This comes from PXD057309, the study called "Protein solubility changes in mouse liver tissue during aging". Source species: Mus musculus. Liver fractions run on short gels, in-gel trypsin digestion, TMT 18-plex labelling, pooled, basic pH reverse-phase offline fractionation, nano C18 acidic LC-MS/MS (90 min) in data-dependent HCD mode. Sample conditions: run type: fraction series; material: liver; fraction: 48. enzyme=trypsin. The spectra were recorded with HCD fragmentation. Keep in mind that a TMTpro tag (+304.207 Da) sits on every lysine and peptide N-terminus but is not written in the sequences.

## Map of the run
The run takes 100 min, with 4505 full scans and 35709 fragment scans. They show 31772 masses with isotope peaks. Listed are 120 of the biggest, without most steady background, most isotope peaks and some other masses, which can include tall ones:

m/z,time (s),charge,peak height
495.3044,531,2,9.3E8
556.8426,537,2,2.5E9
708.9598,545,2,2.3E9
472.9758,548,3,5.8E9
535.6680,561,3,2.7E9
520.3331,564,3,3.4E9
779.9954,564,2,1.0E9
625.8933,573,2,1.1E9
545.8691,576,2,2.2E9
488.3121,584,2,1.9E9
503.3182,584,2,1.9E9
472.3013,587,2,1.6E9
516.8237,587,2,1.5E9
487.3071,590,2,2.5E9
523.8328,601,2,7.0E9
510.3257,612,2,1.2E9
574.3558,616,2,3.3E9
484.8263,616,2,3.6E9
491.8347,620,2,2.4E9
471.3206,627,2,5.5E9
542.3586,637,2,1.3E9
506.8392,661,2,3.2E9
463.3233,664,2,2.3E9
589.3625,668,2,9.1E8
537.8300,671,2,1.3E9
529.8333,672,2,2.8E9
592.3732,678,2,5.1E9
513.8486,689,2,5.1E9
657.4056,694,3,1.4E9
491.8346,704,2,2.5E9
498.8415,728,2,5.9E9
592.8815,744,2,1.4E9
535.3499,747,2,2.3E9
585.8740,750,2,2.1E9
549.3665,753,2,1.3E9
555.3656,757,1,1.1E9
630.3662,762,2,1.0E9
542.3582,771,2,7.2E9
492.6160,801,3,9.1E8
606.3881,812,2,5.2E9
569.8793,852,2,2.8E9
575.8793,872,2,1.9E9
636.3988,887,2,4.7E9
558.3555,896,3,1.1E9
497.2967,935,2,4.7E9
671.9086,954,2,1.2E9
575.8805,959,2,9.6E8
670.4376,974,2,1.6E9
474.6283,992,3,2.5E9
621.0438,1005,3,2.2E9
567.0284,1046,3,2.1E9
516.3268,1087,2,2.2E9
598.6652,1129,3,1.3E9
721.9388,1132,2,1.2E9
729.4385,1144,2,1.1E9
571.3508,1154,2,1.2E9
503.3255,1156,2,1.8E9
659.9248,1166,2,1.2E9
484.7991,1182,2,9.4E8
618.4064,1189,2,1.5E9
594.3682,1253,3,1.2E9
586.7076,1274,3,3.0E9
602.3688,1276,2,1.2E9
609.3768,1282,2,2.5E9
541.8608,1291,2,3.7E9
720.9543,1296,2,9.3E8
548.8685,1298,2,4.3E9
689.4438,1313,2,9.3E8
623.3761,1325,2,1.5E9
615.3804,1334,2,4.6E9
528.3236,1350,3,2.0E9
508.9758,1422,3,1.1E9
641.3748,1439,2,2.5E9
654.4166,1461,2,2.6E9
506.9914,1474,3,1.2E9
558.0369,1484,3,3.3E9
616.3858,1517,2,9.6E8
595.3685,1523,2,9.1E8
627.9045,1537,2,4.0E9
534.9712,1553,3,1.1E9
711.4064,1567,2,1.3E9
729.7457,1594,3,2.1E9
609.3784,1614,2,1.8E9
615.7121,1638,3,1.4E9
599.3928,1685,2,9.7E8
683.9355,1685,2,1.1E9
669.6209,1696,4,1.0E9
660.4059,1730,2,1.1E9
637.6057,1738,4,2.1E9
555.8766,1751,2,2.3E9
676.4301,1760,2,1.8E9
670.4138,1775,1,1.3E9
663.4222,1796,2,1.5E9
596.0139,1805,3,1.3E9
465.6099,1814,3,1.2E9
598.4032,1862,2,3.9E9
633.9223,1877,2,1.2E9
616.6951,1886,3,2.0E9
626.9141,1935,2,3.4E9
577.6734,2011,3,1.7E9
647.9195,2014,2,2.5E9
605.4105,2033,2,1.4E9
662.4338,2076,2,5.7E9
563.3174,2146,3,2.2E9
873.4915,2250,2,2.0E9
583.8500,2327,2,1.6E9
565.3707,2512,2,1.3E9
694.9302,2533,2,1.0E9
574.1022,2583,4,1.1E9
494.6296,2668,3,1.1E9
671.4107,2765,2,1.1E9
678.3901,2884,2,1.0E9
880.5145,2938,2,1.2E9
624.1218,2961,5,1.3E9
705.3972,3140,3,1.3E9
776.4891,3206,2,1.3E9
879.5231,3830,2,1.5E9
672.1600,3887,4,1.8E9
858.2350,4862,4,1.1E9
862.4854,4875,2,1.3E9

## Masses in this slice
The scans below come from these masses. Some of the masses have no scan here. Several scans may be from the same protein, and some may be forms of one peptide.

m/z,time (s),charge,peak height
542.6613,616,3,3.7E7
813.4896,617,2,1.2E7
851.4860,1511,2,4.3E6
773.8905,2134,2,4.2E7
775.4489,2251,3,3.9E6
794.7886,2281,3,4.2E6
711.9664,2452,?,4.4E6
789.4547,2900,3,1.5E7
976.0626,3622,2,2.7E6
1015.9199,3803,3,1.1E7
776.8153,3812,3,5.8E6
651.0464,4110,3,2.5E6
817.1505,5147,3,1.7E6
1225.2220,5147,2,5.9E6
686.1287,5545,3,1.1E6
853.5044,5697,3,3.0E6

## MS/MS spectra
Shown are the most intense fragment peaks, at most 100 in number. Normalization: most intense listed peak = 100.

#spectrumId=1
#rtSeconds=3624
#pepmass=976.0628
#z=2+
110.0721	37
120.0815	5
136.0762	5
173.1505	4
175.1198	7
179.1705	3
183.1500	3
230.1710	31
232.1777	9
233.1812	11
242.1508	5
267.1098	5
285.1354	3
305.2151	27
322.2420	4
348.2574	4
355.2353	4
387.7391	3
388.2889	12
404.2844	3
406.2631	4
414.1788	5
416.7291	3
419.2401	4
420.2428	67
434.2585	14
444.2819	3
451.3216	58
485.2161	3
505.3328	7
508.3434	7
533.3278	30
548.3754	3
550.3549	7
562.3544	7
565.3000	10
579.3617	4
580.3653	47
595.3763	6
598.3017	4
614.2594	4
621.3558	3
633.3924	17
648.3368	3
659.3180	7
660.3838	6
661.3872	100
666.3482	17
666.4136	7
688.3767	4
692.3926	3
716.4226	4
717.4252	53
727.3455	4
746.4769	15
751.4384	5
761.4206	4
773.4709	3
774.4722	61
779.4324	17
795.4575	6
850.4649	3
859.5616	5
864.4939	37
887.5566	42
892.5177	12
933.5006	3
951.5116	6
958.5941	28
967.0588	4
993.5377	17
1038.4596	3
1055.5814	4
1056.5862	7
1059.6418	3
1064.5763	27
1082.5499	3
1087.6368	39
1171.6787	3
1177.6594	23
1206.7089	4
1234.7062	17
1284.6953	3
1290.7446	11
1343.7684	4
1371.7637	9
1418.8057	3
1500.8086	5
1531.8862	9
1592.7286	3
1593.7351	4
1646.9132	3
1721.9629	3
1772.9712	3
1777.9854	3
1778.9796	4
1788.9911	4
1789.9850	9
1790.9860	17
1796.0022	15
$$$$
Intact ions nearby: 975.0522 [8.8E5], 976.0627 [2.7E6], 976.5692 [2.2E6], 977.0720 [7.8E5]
Ions assigned: y1 451.3216 | y2 580.3653 | y3 717.4252 | y4 864.4939 | y5 993.5377 | y6 1064.5763 | y7 1177.6594 | y8 1290.7446 | y9 1418.8057 | y10 1531.8862 | b1 420.2428 | b2 533.3278 | b3 661.3872 | b4 774.4722 | b5 887.5566 | b6 958.5941 | b7 1087.6368 | b8 1234.7062 | b9 1371.7637 | b10 1500.8086 | y2-H2O 562.3544 | a2 505.3328 | a3 633.3924 | a4 746.4769 | a5 859.5616 | a7 1059.6418 | a8 1206.7089 | a9 1343.7684 | p-H2O++ 967.0588 | internal-LQ 242.1508 | internal-HE 267.1098 | internal-FH 285.1354 | internal-LQI 355.2353 | internal-EFH 414.1788 | internal-AEFH 485.2161 | immonium H 110.0721 | immonium F 120.0815 | tag ion 305.2151
Proposed sequence: DLQILAEFHEK (prob. 0.99)
Protein: Serine protease inhibitor A3K (Serpina3k, P07759) (or a close relative)

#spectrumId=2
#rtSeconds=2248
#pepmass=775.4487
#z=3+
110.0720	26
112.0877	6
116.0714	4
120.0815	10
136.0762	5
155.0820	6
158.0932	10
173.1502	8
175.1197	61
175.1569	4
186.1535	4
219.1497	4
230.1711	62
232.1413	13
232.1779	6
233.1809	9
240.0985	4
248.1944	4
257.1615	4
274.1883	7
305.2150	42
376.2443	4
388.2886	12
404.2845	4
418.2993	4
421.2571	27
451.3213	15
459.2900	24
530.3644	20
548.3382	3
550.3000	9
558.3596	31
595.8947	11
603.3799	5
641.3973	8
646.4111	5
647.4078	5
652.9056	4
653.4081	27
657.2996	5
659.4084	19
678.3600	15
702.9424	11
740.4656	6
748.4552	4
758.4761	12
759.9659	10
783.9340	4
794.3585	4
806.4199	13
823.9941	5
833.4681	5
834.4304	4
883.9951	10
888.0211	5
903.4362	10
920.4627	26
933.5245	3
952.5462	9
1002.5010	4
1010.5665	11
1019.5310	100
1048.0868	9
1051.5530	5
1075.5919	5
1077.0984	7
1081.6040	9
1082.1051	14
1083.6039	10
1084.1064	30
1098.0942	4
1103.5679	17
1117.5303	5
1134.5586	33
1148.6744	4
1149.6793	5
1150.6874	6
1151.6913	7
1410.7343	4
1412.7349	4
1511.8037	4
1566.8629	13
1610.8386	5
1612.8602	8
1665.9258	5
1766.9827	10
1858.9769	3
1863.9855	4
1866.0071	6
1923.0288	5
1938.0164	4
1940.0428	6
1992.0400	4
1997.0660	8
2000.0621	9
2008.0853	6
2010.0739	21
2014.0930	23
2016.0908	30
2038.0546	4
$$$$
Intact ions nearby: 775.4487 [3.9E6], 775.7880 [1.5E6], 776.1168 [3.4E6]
Ions assigned: y1 175.1197 | y2 274.1883 | y3 421.2571 | y4 550.3000 | y5 678.3600 | y6 806.4199 | y7 920.4627 | y8 1019.5310 | y9 1134.5586 | y10 1566.8629 | y10++ 783.9340 | y11 1665.9258 | y11++ 833.4681 | y12 1766.9827 | y12++ 883.9951 | y13++ 933.5245 | b2 459.2900 | b3 558.3596 | b4 659.4084 | b5 758.4761 | b6++ 595.8947 | b7++ 653.4081 | b8++ 702.9424 | b9++ 759.9659 | b10++ 823.9941 | b11++ 888.0211 | b12++ 952.5462 | y1-NH3 158.0932 | y2-NH3 257.1615 | y7-NH3 903.4362 | y8-NH3 1002.5010 | y9-NH3 1117.5303 | b4-H2O 641.3973 | b5-H2O 740.4656 | a3 530.3644 | internal-KD 548.3382 | internal-VKD 647.4078 | internal-TVKD 748.4552 | immonium R-NH3 112.0877 | immonium F 120.0815 | tag ion 305.2150
Proposed sequence: PGVTVKDVNQQEFVR (prob. 0.99)
Protein: Small ribosomal subunit protein eS19 (Rps19, Q9CZX8)

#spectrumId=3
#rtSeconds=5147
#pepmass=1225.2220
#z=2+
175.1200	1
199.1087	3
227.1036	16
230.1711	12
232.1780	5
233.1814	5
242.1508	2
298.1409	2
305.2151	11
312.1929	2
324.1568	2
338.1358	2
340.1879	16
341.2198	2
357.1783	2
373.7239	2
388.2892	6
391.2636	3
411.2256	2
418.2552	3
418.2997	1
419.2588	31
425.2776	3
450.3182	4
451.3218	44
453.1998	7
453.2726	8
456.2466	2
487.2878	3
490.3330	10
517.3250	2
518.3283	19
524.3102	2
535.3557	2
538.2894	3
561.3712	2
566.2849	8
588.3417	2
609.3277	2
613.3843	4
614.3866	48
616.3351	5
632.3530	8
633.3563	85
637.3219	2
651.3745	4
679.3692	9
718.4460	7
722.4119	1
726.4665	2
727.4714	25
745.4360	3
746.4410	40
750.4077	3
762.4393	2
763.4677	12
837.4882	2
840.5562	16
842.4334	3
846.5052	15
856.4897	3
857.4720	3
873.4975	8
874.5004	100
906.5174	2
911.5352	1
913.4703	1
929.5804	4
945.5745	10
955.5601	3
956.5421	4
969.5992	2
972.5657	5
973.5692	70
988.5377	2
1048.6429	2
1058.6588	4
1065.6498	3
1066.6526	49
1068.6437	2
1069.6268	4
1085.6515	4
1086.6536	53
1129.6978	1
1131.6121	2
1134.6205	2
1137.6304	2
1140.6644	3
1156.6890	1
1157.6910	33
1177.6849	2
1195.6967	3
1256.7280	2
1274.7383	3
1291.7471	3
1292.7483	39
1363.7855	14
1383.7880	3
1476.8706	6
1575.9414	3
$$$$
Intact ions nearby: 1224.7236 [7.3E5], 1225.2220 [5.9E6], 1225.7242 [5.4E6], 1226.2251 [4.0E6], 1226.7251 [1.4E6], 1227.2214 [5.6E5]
Ions assigned: y1 451.3218 | y2 614.3866 | y3 727.4714 | y4 840.5562 | y5 969.5992 | y6 1066.6526 | y7 1195.6967 | y8 1292.7483 | y9 1363.7855 | y10 1476.8706 | y11 1575.9414 | b1 419.2588 | b2 518.3283 | b3 633.3563 | b4 746.4410 | b5 874.5004 | b6 973.5692 | b7 1086.6536 | b8 1157.6910 | b10 1383.7880 | y6-H2O 1048.6429 | y7-H2O 1177.6849 | y8-H2O 1274.7383 | b3-NH3 616.3351 | b5-H2O 856.4897 | b5-NH3 857.4720 | b6-H2O 955.5601 | b6-NH3 956.5421 | b7-H2O 1068.6437 | b7-NH3 1069.6268 | b8-NH3 1140.6644 | a1 391.2636 | a2 490.3330 | a4 718.4460 | a5 846.5052 | a6 945.5745 | a7 1058.6588 | a8 1129.6978 | internal-PE-CO 199.1087 | internal-PE 227.1036 | internal-LQ 242.1508 | internal-APE 298.1409 | internal-PEP 324.1568 | internal-PEL 340.1879 | internal-LQV 341.2198 | internal-DLQ 357.1783 | internal-LAPE 411.2256 | internal-PEPE 453.1998 | internal-PELL 453.2726 | internal-VDLQ 456.2466 | internal-PEPEL 566.2849 | internal-PEPELL 679.3692 | tag ion 305.2151
Proposed sequence: NVDLQVLAPEPELLYK (prob. 0.99)
Protein: Polymeric immunoglobulin receptor (Pigr, O70570)

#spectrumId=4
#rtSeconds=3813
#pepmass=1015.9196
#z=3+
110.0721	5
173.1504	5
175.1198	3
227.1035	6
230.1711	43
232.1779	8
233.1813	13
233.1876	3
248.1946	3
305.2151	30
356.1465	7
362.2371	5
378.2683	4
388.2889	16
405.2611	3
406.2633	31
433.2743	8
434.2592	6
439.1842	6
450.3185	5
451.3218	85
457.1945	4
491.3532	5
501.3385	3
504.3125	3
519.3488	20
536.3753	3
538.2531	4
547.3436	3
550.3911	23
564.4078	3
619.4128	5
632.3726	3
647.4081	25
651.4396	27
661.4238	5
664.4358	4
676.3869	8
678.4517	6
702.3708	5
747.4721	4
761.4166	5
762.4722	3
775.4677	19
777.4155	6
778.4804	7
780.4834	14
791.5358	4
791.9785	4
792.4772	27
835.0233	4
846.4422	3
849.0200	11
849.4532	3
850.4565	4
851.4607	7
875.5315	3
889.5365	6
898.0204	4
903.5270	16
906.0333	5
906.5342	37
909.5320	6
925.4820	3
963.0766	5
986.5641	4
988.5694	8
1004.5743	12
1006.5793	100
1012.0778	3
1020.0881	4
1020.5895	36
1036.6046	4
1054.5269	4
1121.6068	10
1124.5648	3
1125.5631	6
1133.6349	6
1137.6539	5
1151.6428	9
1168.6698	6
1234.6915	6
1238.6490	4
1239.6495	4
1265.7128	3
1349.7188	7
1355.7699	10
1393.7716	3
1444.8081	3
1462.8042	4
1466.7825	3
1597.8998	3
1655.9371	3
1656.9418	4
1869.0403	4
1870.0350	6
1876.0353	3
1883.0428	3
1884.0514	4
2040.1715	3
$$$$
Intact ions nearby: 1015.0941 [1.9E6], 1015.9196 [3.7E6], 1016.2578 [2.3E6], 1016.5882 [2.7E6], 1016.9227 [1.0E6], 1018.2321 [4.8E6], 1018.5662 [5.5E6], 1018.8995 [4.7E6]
Ions assigned: y1 451.3218 | y2 550.3911 | y3 651.4396 | y4 780.4834 | y5 909.5320 | y6 1006.5793 | y7 1121.6068 | y8 1234.6915 | y9 1349.7188 | y10 1462.8042 | b1 406.2633 | b2 519.3488 | b3 647.4081 | b4 775.4677 | b5 903.5270 | b6 1004.5743 | b7 1151.6428 | b8++ 792.4772 | b9++ 849.0200 | b10++ 906.5342 | b11++ 963.0766 | b12 2040.1715 | b12++ 1020.5895 | b14++ 1133.6349 | y4-H2O 762.4722 | y6-H2O 988.5694 | b2-H2O 501.3385 | b6-H2O 986.5641 | b10-NH3++ 898.0204 | b12-NH3++ 1012.0778 | a1 378.2683 | a2 491.3532 | a3 619.4128 | a4 747.4721 | a5 875.5315 | internal-PE 227.1035 | internal-PEE 356.1465 | internal-PEET 457.1945 | internal-KID 661.4238 | tag ion 305.2151
Proposed sequence: TLQQQTFKIDIDPEETVK (prob. 0.99)
Protein: UV excision repair protein RAD23 homolog B (Rad23b, P54728)
Probably co-isolated: QAQEYEALLNIK, 2+, precursor 1014.59. Ions: b2 504.3125 | y2 564.4078 | b3 632.3726 | y3 678.4517 | b4 761.4166 | y4 791.5358 | b7 1124.5648

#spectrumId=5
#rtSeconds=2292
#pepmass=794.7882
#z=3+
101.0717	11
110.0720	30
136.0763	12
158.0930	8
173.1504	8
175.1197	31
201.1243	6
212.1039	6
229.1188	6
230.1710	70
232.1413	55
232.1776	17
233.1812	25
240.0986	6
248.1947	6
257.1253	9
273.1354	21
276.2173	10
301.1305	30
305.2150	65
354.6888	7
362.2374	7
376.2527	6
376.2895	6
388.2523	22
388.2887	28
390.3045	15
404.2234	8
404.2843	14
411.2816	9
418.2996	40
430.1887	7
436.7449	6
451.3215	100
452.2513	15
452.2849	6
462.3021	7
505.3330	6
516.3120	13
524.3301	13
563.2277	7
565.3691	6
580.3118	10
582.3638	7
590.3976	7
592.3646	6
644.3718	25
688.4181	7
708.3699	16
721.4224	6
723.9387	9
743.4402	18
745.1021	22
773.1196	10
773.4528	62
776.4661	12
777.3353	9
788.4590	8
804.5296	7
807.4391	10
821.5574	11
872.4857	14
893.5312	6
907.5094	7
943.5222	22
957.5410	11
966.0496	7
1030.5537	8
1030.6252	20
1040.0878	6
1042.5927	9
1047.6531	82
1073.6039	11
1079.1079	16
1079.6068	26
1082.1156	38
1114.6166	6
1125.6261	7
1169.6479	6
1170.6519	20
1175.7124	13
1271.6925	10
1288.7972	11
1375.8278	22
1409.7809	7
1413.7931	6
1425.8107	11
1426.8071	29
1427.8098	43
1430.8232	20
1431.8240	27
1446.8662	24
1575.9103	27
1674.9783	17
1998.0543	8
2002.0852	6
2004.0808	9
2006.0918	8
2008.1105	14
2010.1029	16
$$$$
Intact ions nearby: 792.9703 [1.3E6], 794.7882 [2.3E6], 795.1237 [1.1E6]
Ions assigned: y1 451.3215 | y4 821.5574 | y4++ 411.2816 | y6 1047.6531 | y6++ 524.3301 | y7 1175.7124 | y8 1288.7972 | y9 1375.8278 | y9++ 688.4181 | y10 1446.8662 | y10++ 723.9387 | y11 1575.9103 | y11++ 788.4590 | y12 1674.9783 | y14++ 966.0496 | y14+++ 644.3718 | b1 452.2513 | b2 580.3118 | b3 708.3699 | b4 807.4391 | y2-NH3 590.3976 | y4-NH3 804.5296 | y6-NH3 1030.6252 | y14-NH3++ 957.5410 | b2-CH4SO 516.3120 | b4-CH4SO 743.4402 | b5-CH4SO 872.4857 | b6-CH4SO 943.5222 | b7-CH4SO 1030.5537 | b9-CH4SO 1271.6925 | p-CH4SO+++ 773.4528 | immonium Q 101.0717 | tag ion 305.2150
Proposed sequence: M(ox)QQVEASLQPETLRK (prob. 0.99)
Protein: Serine protease inhibitor A3K (Serpina3k, P07759) (or a close relative)

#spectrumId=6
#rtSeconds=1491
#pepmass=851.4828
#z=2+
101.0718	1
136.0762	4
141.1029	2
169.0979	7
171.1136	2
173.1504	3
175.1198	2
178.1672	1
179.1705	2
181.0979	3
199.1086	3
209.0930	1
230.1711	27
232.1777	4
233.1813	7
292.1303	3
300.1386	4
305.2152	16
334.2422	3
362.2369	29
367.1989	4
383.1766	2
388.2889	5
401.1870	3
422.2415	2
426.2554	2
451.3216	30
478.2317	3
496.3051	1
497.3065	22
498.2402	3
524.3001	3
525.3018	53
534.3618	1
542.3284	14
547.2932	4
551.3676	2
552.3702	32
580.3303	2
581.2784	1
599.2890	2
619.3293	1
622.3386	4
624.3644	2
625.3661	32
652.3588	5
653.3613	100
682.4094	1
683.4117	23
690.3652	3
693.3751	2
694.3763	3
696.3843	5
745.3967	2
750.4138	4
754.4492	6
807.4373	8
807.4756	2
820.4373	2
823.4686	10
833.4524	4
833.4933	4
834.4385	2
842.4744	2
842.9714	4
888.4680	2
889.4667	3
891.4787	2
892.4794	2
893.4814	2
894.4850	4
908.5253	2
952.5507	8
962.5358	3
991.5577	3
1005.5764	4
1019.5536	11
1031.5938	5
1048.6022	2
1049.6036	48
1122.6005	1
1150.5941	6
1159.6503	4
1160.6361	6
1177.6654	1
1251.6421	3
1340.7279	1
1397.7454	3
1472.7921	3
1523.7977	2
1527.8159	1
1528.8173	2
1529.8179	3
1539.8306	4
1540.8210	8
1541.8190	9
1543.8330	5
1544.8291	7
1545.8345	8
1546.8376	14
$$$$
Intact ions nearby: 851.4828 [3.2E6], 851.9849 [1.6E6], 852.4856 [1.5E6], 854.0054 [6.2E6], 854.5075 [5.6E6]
Ions assigned: y1 451.3216 | y2 552.3702 | y3 683.4117 | y4 754.4492 | y5++ 426.2554 | y6 952.5507 | y7 1049.6036 | y8 1177.6654 | y9 1340.7279 | b1 362.2369 | b2 525.3018 | b3 653.3613 | b4 750.4138 | b7 1019.5536 | b8 1150.5941 | b9 1251.6421 | y2-H2O 534.3618 | y5-H2O 833.4933 | y7-H2O 1031.5938 | y8-H2O 1159.6503 | y8-NH3 1160.6361 | y8-H2O++ 580.3303 | b5-H2O 833.4524 | b5-NH3 834.4385 | a1 334.2422 | a2 497.3065 | a3 625.3661 | a7 991.5577 | a8 1122.6005 | p-H2O++ 842.4744 | p-NH3++ 842.9714 | internal-PA-CO 141.1029 | internal-PA 169.0979 | internal-PT-CO 171.1136 | internal-PT-H2O 181.0979 | internal-PT 199.1086 | internal-YQ 292.1303 | internal-PAM 300.1386 | internal-PTPA 367.1989 | internal-TPAM 401.1870 | internal-PTPAM 498.2402 | internal-PTPAMT 599.2890 | immonium Q 101.0718 | immonium Y 136.0762 | tag ion 305.2152
Proposed sequence: GYQPTPAMTK (prob. 0.99)
Protein: Epidermal growth factor receptor kinase substrate 8-like protein 2 (Eps8l2, Q99K30)

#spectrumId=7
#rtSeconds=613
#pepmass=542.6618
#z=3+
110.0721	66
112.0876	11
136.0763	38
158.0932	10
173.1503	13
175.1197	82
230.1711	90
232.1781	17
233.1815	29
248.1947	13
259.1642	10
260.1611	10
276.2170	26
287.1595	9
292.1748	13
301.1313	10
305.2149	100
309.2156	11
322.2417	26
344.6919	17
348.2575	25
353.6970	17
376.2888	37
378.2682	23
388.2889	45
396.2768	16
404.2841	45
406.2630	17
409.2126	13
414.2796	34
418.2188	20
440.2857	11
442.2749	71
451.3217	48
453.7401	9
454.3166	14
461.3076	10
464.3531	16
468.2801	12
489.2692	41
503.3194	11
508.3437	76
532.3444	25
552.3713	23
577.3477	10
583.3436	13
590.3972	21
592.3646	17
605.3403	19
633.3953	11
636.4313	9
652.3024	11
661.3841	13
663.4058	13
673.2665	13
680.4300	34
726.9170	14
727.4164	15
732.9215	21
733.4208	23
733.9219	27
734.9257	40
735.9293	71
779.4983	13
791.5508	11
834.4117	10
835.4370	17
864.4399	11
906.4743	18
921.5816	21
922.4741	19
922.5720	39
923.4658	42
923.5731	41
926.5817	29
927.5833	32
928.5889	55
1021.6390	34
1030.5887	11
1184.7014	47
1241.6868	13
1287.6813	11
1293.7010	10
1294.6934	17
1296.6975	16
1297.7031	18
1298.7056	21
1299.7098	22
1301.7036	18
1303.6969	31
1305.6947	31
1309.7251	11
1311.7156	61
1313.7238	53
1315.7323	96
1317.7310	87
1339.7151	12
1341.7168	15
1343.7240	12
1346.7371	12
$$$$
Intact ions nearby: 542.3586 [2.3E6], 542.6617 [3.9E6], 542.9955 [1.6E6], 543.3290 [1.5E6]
Ions assigned: y1 175.1197 | y4 791.5508 | y4++ 396.2768 | y6 1021.6390 | y7 1184.7014 | b1 442.2749 | b2 605.3403 | b3++ 353.6970 | b4 835.4370 | b4++ 418.2188 | b5 906.4743 | b5++ 453.7401 | y1-NH3 158.0932 | y2-NH3 590.3972 | b3-H2O++ 344.6919 | b4-H2O++ 409.2126 | a1 414.2796 | a2 577.3477 | immonium H 110.0721 | immonium R-NH3 112.0876 | immonium Y 136.0763 | tag ion 305.2149
Proposed sequence: HYTEAIKR (prob. 0.99)
Protein: Stress-induced-phosphoprotein 1 (Stip1, Q60864)

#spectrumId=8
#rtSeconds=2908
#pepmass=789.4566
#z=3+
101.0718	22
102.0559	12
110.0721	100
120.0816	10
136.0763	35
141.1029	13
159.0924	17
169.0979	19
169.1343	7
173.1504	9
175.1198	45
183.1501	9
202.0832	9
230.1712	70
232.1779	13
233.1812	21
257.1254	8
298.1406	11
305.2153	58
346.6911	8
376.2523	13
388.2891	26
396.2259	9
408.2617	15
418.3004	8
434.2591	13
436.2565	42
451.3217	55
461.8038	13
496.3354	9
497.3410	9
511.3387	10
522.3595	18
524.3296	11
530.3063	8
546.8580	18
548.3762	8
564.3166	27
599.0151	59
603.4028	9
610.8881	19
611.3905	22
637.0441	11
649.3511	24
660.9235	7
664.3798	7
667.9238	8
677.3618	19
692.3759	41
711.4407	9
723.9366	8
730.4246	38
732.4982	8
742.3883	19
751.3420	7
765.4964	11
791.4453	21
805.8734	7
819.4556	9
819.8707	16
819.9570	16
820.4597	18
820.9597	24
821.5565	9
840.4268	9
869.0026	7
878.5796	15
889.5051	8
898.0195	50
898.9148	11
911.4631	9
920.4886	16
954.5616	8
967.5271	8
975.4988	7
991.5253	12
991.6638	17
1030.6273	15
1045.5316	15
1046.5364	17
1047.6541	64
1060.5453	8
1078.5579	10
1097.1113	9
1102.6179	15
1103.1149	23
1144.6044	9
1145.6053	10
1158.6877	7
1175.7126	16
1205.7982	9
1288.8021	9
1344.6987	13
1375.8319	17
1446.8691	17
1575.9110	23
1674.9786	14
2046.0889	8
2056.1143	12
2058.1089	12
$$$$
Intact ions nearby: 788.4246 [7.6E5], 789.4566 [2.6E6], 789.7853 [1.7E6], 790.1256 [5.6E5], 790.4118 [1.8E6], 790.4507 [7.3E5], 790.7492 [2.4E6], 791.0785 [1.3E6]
Relative to scan 5, the neutral mass is about 15.99 Da lighter. The peaks in common include that scan's y6++, y7, y8, y9, y10, y10++, y11 and y12. Moved by the same mass: that scan's b1 to 436.2565, b2 to 564.3166, b3 to 692.3759, b4 to 791.4453.
Ions assigned: y1 451.3217 | y4 821.5565 | y6 1047.6541 | y6++ 524.3296 | y7 1175.7126 | y8 1288.8021 | y9 1375.8319 | y10 1446.8691 | y10++ 723.9366 | y11 1575.9110 | y12 1674.9786 | b1 436.2565 | b2 564.3166 | b3 692.3759 | b4 791.4453 | b5 920.4886 | b6 991.5253 | b7 1078.5579 | y6-NH3 1030.6273 | y7-NH3 1158.6877 | b7-H2O 1060.5453 | a1 408.2617 | a3 664.3798 | immonium Q 101.0718 | immonium E 102.0559 | tag ion 305.2153
Proposed sequence: MQQVEASLQPETLRK (prob. 0.99)
Protein: Serine protease inhibitor A3K (Serpina3k, P07759) (or a close relative)

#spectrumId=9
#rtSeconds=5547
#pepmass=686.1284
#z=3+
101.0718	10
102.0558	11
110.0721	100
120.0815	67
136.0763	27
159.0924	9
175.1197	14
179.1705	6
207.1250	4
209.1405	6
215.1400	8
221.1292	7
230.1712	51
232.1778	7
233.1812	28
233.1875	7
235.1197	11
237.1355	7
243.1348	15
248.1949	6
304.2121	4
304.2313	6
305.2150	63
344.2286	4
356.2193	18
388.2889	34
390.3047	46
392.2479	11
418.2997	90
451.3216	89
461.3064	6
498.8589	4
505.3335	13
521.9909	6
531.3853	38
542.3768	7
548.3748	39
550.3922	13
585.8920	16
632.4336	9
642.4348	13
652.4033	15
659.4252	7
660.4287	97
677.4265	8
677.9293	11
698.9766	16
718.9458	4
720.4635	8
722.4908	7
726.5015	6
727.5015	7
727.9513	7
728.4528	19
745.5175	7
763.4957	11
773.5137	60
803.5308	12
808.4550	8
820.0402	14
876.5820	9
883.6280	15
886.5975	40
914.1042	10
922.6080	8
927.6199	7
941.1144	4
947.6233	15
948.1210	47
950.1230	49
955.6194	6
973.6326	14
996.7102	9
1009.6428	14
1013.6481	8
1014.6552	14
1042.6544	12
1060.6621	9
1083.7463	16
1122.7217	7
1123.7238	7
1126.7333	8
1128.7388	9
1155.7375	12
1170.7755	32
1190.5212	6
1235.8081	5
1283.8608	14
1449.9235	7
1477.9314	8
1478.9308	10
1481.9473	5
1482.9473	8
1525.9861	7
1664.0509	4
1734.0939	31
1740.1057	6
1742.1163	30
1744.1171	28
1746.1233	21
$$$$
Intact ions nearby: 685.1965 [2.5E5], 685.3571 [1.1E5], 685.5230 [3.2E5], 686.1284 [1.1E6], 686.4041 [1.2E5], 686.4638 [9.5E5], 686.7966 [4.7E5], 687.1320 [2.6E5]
Ions assigned: y1 451.3216 | y2 883.6280 | y3 996.7102 | y3++ 498.8589 | y4 1083.7463 | y4++ 542.3768 | y5 1170.7755 | y5++ 585.8920 | y6 1283.8608 | y6++ 642.4348 | y7++ 698.9766 | y8 1525.9861 | y8++ 763.4957 | y9++ 820.0402 | b1 418.2997 | b2 531.3853 | b3 660.4287 | b4 773.5137 | b5 886.5975 | b6 973.6326 | b7 1060.6621 | b9++ 803.5308 | b6-H2O 955.6194 | b7-H2O 1042.6544 | b8-H2O 1155.7375 | a1 390.3047 | a3 632.4336 | a4 745.5175 | internal-LEI 356.2193 | internal-SSLK 720.4635 | immonium E 102.0558 | tag ion 305.2150
Proposed sequence: ILEIISSLKK (prob. 0.99)
Protein: Beta-hexosaminidase subunit beta (Hexb, P20060)

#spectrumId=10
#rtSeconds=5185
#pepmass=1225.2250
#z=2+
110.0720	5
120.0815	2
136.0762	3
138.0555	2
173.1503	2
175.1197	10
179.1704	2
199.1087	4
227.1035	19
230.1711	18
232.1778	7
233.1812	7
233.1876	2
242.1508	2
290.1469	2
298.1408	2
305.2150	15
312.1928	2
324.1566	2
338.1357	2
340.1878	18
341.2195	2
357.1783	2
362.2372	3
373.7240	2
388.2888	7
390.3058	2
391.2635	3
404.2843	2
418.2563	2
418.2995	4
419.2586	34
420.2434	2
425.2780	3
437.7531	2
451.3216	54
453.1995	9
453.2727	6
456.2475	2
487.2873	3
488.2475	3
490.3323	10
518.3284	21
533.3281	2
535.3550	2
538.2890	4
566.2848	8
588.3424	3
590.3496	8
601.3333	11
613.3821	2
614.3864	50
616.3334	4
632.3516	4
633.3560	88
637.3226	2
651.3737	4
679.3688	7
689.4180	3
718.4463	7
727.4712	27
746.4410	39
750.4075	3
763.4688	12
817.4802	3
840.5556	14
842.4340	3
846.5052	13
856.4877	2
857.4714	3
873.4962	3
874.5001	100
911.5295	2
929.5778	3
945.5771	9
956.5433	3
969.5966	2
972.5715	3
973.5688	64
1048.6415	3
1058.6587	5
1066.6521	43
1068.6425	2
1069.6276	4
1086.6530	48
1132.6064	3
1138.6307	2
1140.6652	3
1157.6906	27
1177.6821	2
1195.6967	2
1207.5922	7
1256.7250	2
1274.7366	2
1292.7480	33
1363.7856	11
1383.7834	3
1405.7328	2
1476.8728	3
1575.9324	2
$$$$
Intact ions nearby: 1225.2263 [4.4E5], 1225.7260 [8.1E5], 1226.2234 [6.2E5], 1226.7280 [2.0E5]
Same precursor as scan 3. Shared peaks include that scan's y4, y5, y6, y7, y8, y9, y10 and y11.
Ions assigned: y1 451.3216 | y2 614.3864 | y3 727.4712 | y4 840.5556 | y5 969.5966 | y6 1066.6521 | y7 1195.6967 | y8 1292.7480 | y9 1363.7856 | y10 1476.8728 | y11 1575.9324 | b1 419.2586 | b2 518.3284 | b3 633.3560 | b4 746.4410 | b5 874.5001 | b6 973.5688 | b7 1086.6530 | b8 1157.6906 | b10 1383.7834 | y6-H2O 1048.6415 | y7-H2O 1177.6821 | y8-H2O 1274.7366 | b3-NH3 616.3334 | b5-H2O 856.4877 | b5-NH3 857.4714 | b6-NH3 956.5433 | b7-H2O 1068.6425 | b7-NH3 1069.6276 | b8-NH3 1140.6652 | a1 391.2635 | a2 490.3323 | a4 718.4463 | a5 846.5052 | a6 945.5771 | a7 1058.6587 | internal-PE-CO 199.1087 | internal-PE 227.1035 | internal-LQ 242.1508 | internal-APE 298.1408 | internal-PEP 324.1566 | internal-PEL 340.1878 | internal-LQV 341.2195 | internal-DLQ 357.1783 | internal-PEPE 453.1995 | internal-PELL 453.2727 | internal-VDLQ 456.2475 | internal-PEPEL 566.2848 | internal-PEPELL 679.3688 | immonium Y 136.0762 | tag ion 305.2150
Proposed sequence: NVDLQVLAPEPELLYK (prob. 0.99)
Protein: Polymeric immunoglobulin receptor (Pigr, O70570)

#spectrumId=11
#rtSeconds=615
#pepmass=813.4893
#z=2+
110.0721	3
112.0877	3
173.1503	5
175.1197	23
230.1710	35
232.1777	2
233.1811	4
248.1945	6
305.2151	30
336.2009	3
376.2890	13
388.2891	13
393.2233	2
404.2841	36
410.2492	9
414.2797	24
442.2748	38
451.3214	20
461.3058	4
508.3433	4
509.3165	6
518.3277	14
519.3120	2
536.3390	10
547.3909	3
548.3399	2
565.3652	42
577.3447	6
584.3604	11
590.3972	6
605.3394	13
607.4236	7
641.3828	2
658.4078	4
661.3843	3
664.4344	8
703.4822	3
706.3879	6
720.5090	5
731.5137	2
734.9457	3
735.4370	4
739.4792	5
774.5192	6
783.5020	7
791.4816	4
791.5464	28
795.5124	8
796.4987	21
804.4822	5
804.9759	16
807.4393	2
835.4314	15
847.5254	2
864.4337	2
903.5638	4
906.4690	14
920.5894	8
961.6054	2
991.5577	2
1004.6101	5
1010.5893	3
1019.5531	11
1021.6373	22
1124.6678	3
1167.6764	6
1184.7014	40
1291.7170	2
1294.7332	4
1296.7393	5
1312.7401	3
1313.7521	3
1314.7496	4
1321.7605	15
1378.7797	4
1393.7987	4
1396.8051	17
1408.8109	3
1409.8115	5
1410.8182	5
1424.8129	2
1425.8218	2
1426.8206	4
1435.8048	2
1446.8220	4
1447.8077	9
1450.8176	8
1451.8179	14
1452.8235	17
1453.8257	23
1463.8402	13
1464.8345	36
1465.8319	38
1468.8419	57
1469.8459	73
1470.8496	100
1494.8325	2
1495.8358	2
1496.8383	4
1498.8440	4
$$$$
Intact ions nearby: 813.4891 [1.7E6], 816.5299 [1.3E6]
Same neutral mass as scan 7, at another charge and at about the same time. The peaks in common include that scan's b1, b2, b4, b5, y1, y4, y6 and y7.
Ions assigned: y1 175.1197 | y2 607.4236 | y3 720.5090 | y4 791.5464 | y5 920.5894 | y6 1021.6373 | y7 1184.7014 | b1 442.2748 | b2 605.3394 | b3 706.3879 | b4 835.4314 | b5 906.4690 | b6 1019.5531 | y2-NH3 590.3972 | y3-NH3 703.4822 | y4-NH3 774.5192 | y5-NH3 903.5638 | y6-NH3 1004.6101 | y7-NH3 1167.6764 | a1 414.2797 | a2 577.3447 | a4 807.4393 | a6 991.5577 | p-H2O++ 804.4822 | p-NH3++ 804.9759 | immonium H 110.0721 | immonium R-NH3 112.0877 | tag ion 305.2151
Proposed sequence: HYTEAIKR (prob. 0.99)
Protein: Stress-induced-phosphoprotein 1 (Stip1, Q60864)

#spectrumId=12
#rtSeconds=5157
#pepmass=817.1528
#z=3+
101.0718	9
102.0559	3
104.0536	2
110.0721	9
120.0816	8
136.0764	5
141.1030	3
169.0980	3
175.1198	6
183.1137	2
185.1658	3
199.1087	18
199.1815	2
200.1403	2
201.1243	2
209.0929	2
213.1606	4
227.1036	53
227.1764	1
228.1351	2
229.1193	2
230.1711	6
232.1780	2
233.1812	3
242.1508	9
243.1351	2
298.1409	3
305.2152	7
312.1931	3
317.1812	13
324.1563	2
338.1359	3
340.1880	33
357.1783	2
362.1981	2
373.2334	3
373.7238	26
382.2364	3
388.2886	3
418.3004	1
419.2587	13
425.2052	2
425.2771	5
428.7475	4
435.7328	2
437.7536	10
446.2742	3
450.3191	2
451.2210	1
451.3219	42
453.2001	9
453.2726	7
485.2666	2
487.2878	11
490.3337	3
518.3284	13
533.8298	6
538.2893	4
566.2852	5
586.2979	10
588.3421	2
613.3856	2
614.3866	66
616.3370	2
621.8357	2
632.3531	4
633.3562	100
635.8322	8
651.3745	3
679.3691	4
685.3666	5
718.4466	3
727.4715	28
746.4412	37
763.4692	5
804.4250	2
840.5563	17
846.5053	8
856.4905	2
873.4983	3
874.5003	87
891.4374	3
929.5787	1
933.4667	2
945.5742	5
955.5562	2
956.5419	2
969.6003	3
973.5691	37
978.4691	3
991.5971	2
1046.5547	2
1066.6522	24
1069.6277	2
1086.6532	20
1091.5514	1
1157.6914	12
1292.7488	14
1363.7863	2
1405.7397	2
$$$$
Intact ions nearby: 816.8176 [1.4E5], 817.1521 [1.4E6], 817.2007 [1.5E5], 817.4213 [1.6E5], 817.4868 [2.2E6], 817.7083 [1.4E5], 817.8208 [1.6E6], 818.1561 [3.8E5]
Same neutral mass as scan 10, at another charge and at about the same time. The peaks in common include scan 10's y1, y2, y3, y4, y5, y6, y8 and y9.
Ions assigned: y1 451.3219 | y2 614.3866 | y3 727.4715 | y4 840.5563 | y5 969.6003 | y6 1066.6522 | y6++ 533.8298 | y8 1292.7488 | y9 1363.7863 | b1 419.2587 | b2 518.3284 | b3 633.3562 | b4 746.4412 | b5 874.5003 | b6 973.5691 | b7 1086.6532 | b8 1157.6914 | b5-H2O 856.4905 | b6-H2O 955.5562 | b6-NH3 956.5419 | b7-NH3 1069.6277 | a2 490.3337 | a4 718.4466 | a5 846.5053 | a6 945.5742 | internal-AP-CO 141.1030 | internal-AP 169.0980 | internal-VL-CO 185.1658 | internal-PE-CO 199.1087 | internal-LL-CO 199.1815 | internal-QV-CO 200.1403 | internal-DL-CO 201.1243 | internal-PE-H2O 209.0929 | internal-VL 213.1606 | internal-PE 227.1036 | internal-LL 227.1764 | internal-QV 228.1351 | internal-DL 229.1193 | internal-LQ 242.1508 | internal-EL 243.1351 | internal-APE 298.1409 | internal-PEP 324.1563 | internal-PEL 340.1880 | internal-DLQ 357.1783 | internal-PEPE 453.2001 | internal-PELL 453.2726 | internal-PEPEL 566.2852 | internal-PELLY 616.3370 | internal-PEPELL 679.3691 | immonium Q 101.0718 | immonium E 102.0559 | immonium Y 136.0764 | tag ion 305.2152
Proposed sequence: NVDLQVLAPEPELLYK (prob. 0.99)
Protein: Polymeric immunoglobulin receptor (Pigr, O70570)

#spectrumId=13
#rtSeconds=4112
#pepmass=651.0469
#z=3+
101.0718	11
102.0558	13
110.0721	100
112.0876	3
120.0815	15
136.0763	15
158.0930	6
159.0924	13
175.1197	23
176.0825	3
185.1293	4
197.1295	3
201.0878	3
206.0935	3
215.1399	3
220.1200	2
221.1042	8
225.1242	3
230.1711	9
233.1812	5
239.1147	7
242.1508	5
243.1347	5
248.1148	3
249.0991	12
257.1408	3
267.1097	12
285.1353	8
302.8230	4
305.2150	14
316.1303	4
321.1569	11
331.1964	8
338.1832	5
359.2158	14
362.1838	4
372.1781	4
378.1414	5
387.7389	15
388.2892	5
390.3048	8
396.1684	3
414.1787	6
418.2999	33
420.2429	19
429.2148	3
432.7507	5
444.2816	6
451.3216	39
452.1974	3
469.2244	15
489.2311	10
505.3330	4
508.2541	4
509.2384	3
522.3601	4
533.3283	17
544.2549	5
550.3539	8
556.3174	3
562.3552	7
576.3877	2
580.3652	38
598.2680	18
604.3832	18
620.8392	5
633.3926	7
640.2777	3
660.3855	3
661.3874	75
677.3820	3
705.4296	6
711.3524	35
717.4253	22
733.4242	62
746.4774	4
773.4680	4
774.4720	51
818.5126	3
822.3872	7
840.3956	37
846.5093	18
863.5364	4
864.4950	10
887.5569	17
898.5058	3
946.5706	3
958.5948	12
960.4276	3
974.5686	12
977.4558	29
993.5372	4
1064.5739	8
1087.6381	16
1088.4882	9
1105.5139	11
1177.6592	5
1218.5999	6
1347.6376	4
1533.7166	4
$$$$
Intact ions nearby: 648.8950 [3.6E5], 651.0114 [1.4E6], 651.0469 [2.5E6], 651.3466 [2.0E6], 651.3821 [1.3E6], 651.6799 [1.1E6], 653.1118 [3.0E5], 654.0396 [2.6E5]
The same neutral mass as scan 1, at another charge, but 8 min later. Recurring here: scan 1's b7, y1, y2, y3, y4, y5, y6 and y7.
Ions assigned: y1 451.3216 | y2 580.3652 | y3 717.4253 | y3++ 359.2158 | y4 864.4950 | y4++ 432.7507 | y5 993.5372 | y6 1064.5739 | y7 1177.6592 | b1 420.2429 | b2 533.3283 | b3 661.3874 | b4 774.4720 | b5 887.5569 | b6 958.5948 | b7 1087.6381 | y2-H2O 562.3552 | b9-H2O++ 677.3820 | a2 505.3330 | a3 633.3926 | a4 746.4774 | internal-LA 185.1293 | internal-AE 201.0878 | internal-HE-CO 239.1147 | internal-LQ 242.1508 | internal-HE-H2O 249.0991 | internal-FH-CO 257.1408 | internal-HE 267.1097 | internal-FH 285.1353 | internal-EFH-H2O 396.1684 | internal-EFH 414.1787 | immonium Q 101.0718 | immonium E 102.0558 | immonium H 110.0721 | immonium F 120.0815 | tag ion 305.2150
Proposed sequence: DLQILAEFHEK (prob. 0.99)
Protein: Serine protease inhibitor A3K (Serpina3k, P07759) (or a close relative)
Probably co-isolated: LWELQHEIEMYR, 3+, precursor 651.01. Ions: y1 175.1197 | y2 338.1832 | y3 469.2244 | y4 598.2680 | b2 604.3832 | y5 711.3524 | b3 733.4242 | y6 840.3956 | b4 846.5093 | b5 974.5686 | y7 977.4558 | y8 1105.5139 | y9 1218.5999 | y10 1347.6376 | y11 1533.7166

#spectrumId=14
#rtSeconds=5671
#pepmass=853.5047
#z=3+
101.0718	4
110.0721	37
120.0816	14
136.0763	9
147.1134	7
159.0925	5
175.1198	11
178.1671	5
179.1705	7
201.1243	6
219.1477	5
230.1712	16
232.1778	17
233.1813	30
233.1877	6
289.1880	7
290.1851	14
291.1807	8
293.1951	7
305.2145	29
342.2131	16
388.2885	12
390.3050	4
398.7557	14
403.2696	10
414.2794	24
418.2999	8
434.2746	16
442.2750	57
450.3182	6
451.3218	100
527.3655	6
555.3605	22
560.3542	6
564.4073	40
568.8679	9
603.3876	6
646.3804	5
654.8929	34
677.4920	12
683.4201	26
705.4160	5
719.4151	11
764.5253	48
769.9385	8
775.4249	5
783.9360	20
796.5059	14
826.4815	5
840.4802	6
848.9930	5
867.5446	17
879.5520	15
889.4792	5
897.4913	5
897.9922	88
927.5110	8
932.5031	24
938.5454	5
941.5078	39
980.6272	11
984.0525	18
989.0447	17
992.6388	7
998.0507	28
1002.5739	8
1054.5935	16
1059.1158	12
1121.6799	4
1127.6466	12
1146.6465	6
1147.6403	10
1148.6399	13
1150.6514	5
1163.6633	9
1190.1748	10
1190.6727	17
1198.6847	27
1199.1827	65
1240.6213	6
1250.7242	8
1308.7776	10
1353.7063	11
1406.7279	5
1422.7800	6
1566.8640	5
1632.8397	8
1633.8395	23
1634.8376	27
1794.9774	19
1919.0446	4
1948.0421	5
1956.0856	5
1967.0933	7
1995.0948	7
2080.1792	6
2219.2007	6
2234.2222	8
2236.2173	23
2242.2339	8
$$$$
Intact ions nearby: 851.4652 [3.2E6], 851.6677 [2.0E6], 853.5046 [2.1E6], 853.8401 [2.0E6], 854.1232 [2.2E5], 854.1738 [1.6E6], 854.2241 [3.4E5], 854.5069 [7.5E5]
Ions assigned: y1 451.3218 | y2 564.4073 | y3 677.4920 | y4 764.5253 | y5 879.5520 | y6 992.6388 | y7 1121.6799 | y8 1250.7242 | y10 1422.7800 | y14++ 938.5454 | y15++ 1002.5739 | y16++ 1059.1158 | b1 442.2750 | b2 555.3605 | b3 683.4201 | b3++ 342.2131 | b4 796.5059 | b4++ 398.7557 | b5 867.5446 | b5++ 434.2746 | b6 980.6272 | b7++ 568.8679 | b9 1308.7776 | b9++ 654.8929 | b10++ 719.4151 | b11 1566.8640 | b11++ 783.9360 | b12++ 840.4802 | b13 1794.9774 | b13++ 897.9922 | b14++ 941.5078 | b15 1995.0948 | b15++ 998.0507 | b16++ 1054.5935 | b7-NH3++ 560.3542 | b9-NH3++ 646.3804 | b11-NH3++ 775.4249 | b13-NH3++ 889.4792 | b14-H2O++ 932.5031 | b15-H2O++ 989.0447 | a1 414.2794 | a2 527.3655 | a15 1967.0933 | internal-SL 201.1243 | immonium Q 101.0718 | immonium H 110.0721 | tag ion 305.2145
Proposed sequence: HLQLAIRGDEELDSLIK (prob. 0.99)
Protein: Histone H2A.Z (H2az1, P0C0S6) (or a close relative)

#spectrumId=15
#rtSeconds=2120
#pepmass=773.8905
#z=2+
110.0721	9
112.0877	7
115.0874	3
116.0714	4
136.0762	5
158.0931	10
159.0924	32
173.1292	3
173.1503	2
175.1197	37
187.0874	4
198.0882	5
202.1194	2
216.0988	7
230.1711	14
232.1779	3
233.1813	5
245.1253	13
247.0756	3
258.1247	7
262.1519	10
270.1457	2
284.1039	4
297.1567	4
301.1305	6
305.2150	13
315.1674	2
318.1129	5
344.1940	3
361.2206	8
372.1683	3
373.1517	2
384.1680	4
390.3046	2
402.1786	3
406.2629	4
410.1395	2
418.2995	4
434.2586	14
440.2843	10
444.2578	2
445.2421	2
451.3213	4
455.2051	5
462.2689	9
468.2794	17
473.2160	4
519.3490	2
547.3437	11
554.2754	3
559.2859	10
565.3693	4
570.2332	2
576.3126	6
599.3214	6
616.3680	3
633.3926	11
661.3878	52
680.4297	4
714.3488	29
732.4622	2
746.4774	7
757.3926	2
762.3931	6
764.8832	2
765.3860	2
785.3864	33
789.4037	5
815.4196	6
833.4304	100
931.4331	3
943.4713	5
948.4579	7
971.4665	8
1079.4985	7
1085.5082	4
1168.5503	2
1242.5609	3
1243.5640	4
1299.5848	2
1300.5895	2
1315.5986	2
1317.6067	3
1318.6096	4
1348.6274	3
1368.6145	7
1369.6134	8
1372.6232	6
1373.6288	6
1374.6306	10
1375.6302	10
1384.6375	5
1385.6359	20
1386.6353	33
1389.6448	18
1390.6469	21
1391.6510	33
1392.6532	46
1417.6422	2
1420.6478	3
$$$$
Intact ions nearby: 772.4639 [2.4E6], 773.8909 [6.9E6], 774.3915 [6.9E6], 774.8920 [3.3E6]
Ions assigned: y1 175.1197 | y2 262.1519 | y3 361.2206 | y4 462.2689 | y5 576.3126 | y6 762.3931 | y7 833.4304 | y8 948.4579 | y9 1079.4985 | b1 468.2794 | b2 599.3214 | b3 714.3488 | b4 785.3864 | b5 971.4665 | b6 1085.5082 | y1-NH3 158.0931 | y2-NH3 245.1253 | y3-NH3 344.1940 | y4-H2O 444.2578 | y4-NH3 445.2421 | y5-NH3 559.2859 | y7-H2O 815.4196 | y8-NH3 931.4331 | b7-H2O 1168.5503 | a1 440.2843 | a4 757.3926 | a5 943.4713 | p-H2O++ 764.8832 | internal-NT-H2O 198.0882 | internal-NT 216.0988 | internal-MD 247.0756 | internal-AW 258.1247 | internal-NTV-H2O 297.1567 | internal-WN 301.1305 | internal-NTV 315.1674 | internal-MDA 318.1129 | internal-AWN 372.1683 | internal-DAW 373.1517 | internal-WNT-H2O 384.1680 | internal-WNT 402.1786 | internal-AWNT 473.2160 | immonium R-NH3 112.0877 | immonium Y 136.0762 | immonium W 159.0924 | tag ion 305.2150 | p-H2O++ iso1 765.3860
Proposed sequence: YMDAWNTVSR (prob. 0.99)
Protein: Mitochondrial import inner membrane translocase subunit Tim13 (Timm13, P62075)

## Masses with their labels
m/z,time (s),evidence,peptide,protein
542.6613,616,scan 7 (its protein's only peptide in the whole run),HYTEAIKR,Stip1 (rests on one peptide)
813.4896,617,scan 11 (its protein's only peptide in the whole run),HYTEAIKR,Stip1 (rests on one peptide)
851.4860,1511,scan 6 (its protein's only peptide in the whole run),GYQPTPAMTK,Eps8l2 (rests on one peptide)
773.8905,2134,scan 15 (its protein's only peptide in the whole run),YMDAWNTVSR,Timm13 (rests on one peptide)
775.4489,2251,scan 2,PGVTVKDVNQQEFVR,Rps19
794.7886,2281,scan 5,M(ox)QQVEASLQPETLRK,Serpina3k (or a close relative)
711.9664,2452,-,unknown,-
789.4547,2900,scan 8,MQQVEASLQPETLRK,Serpina3k (or a close relative)
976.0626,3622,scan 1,DLQILAEFHEK,Serpina3k (or a close relative)
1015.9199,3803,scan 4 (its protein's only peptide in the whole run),TLQQQTFKIDIDPEETVK,Rad23b (rests on one peptide)
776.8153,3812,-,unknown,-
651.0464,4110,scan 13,DLQILAEFHEK,Serpina3k (or a close relative)
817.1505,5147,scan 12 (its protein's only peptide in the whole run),NVDLQVLAPEPELLYK,Pigr (rests on one peptide)
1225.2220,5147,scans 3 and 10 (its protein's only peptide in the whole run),NVDLQVLAPEPELLYK,Pigr (rests on one peptide)
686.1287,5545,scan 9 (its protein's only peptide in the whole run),ILEIISSLKK,Hexb (rests on one peptide)
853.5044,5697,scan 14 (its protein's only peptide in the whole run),HLQLAIRGDEELDSLIK,H2az1 (or a close relative) (rests on one peptide)

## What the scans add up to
- Scans 1, 5, 8 and 13: 2 peptides of Serine protease inhibitor A3K (Serpina3k, P07759). These scans cover residues 145-155 and 283-297 of its 418 residues. Each could also come from a close relative.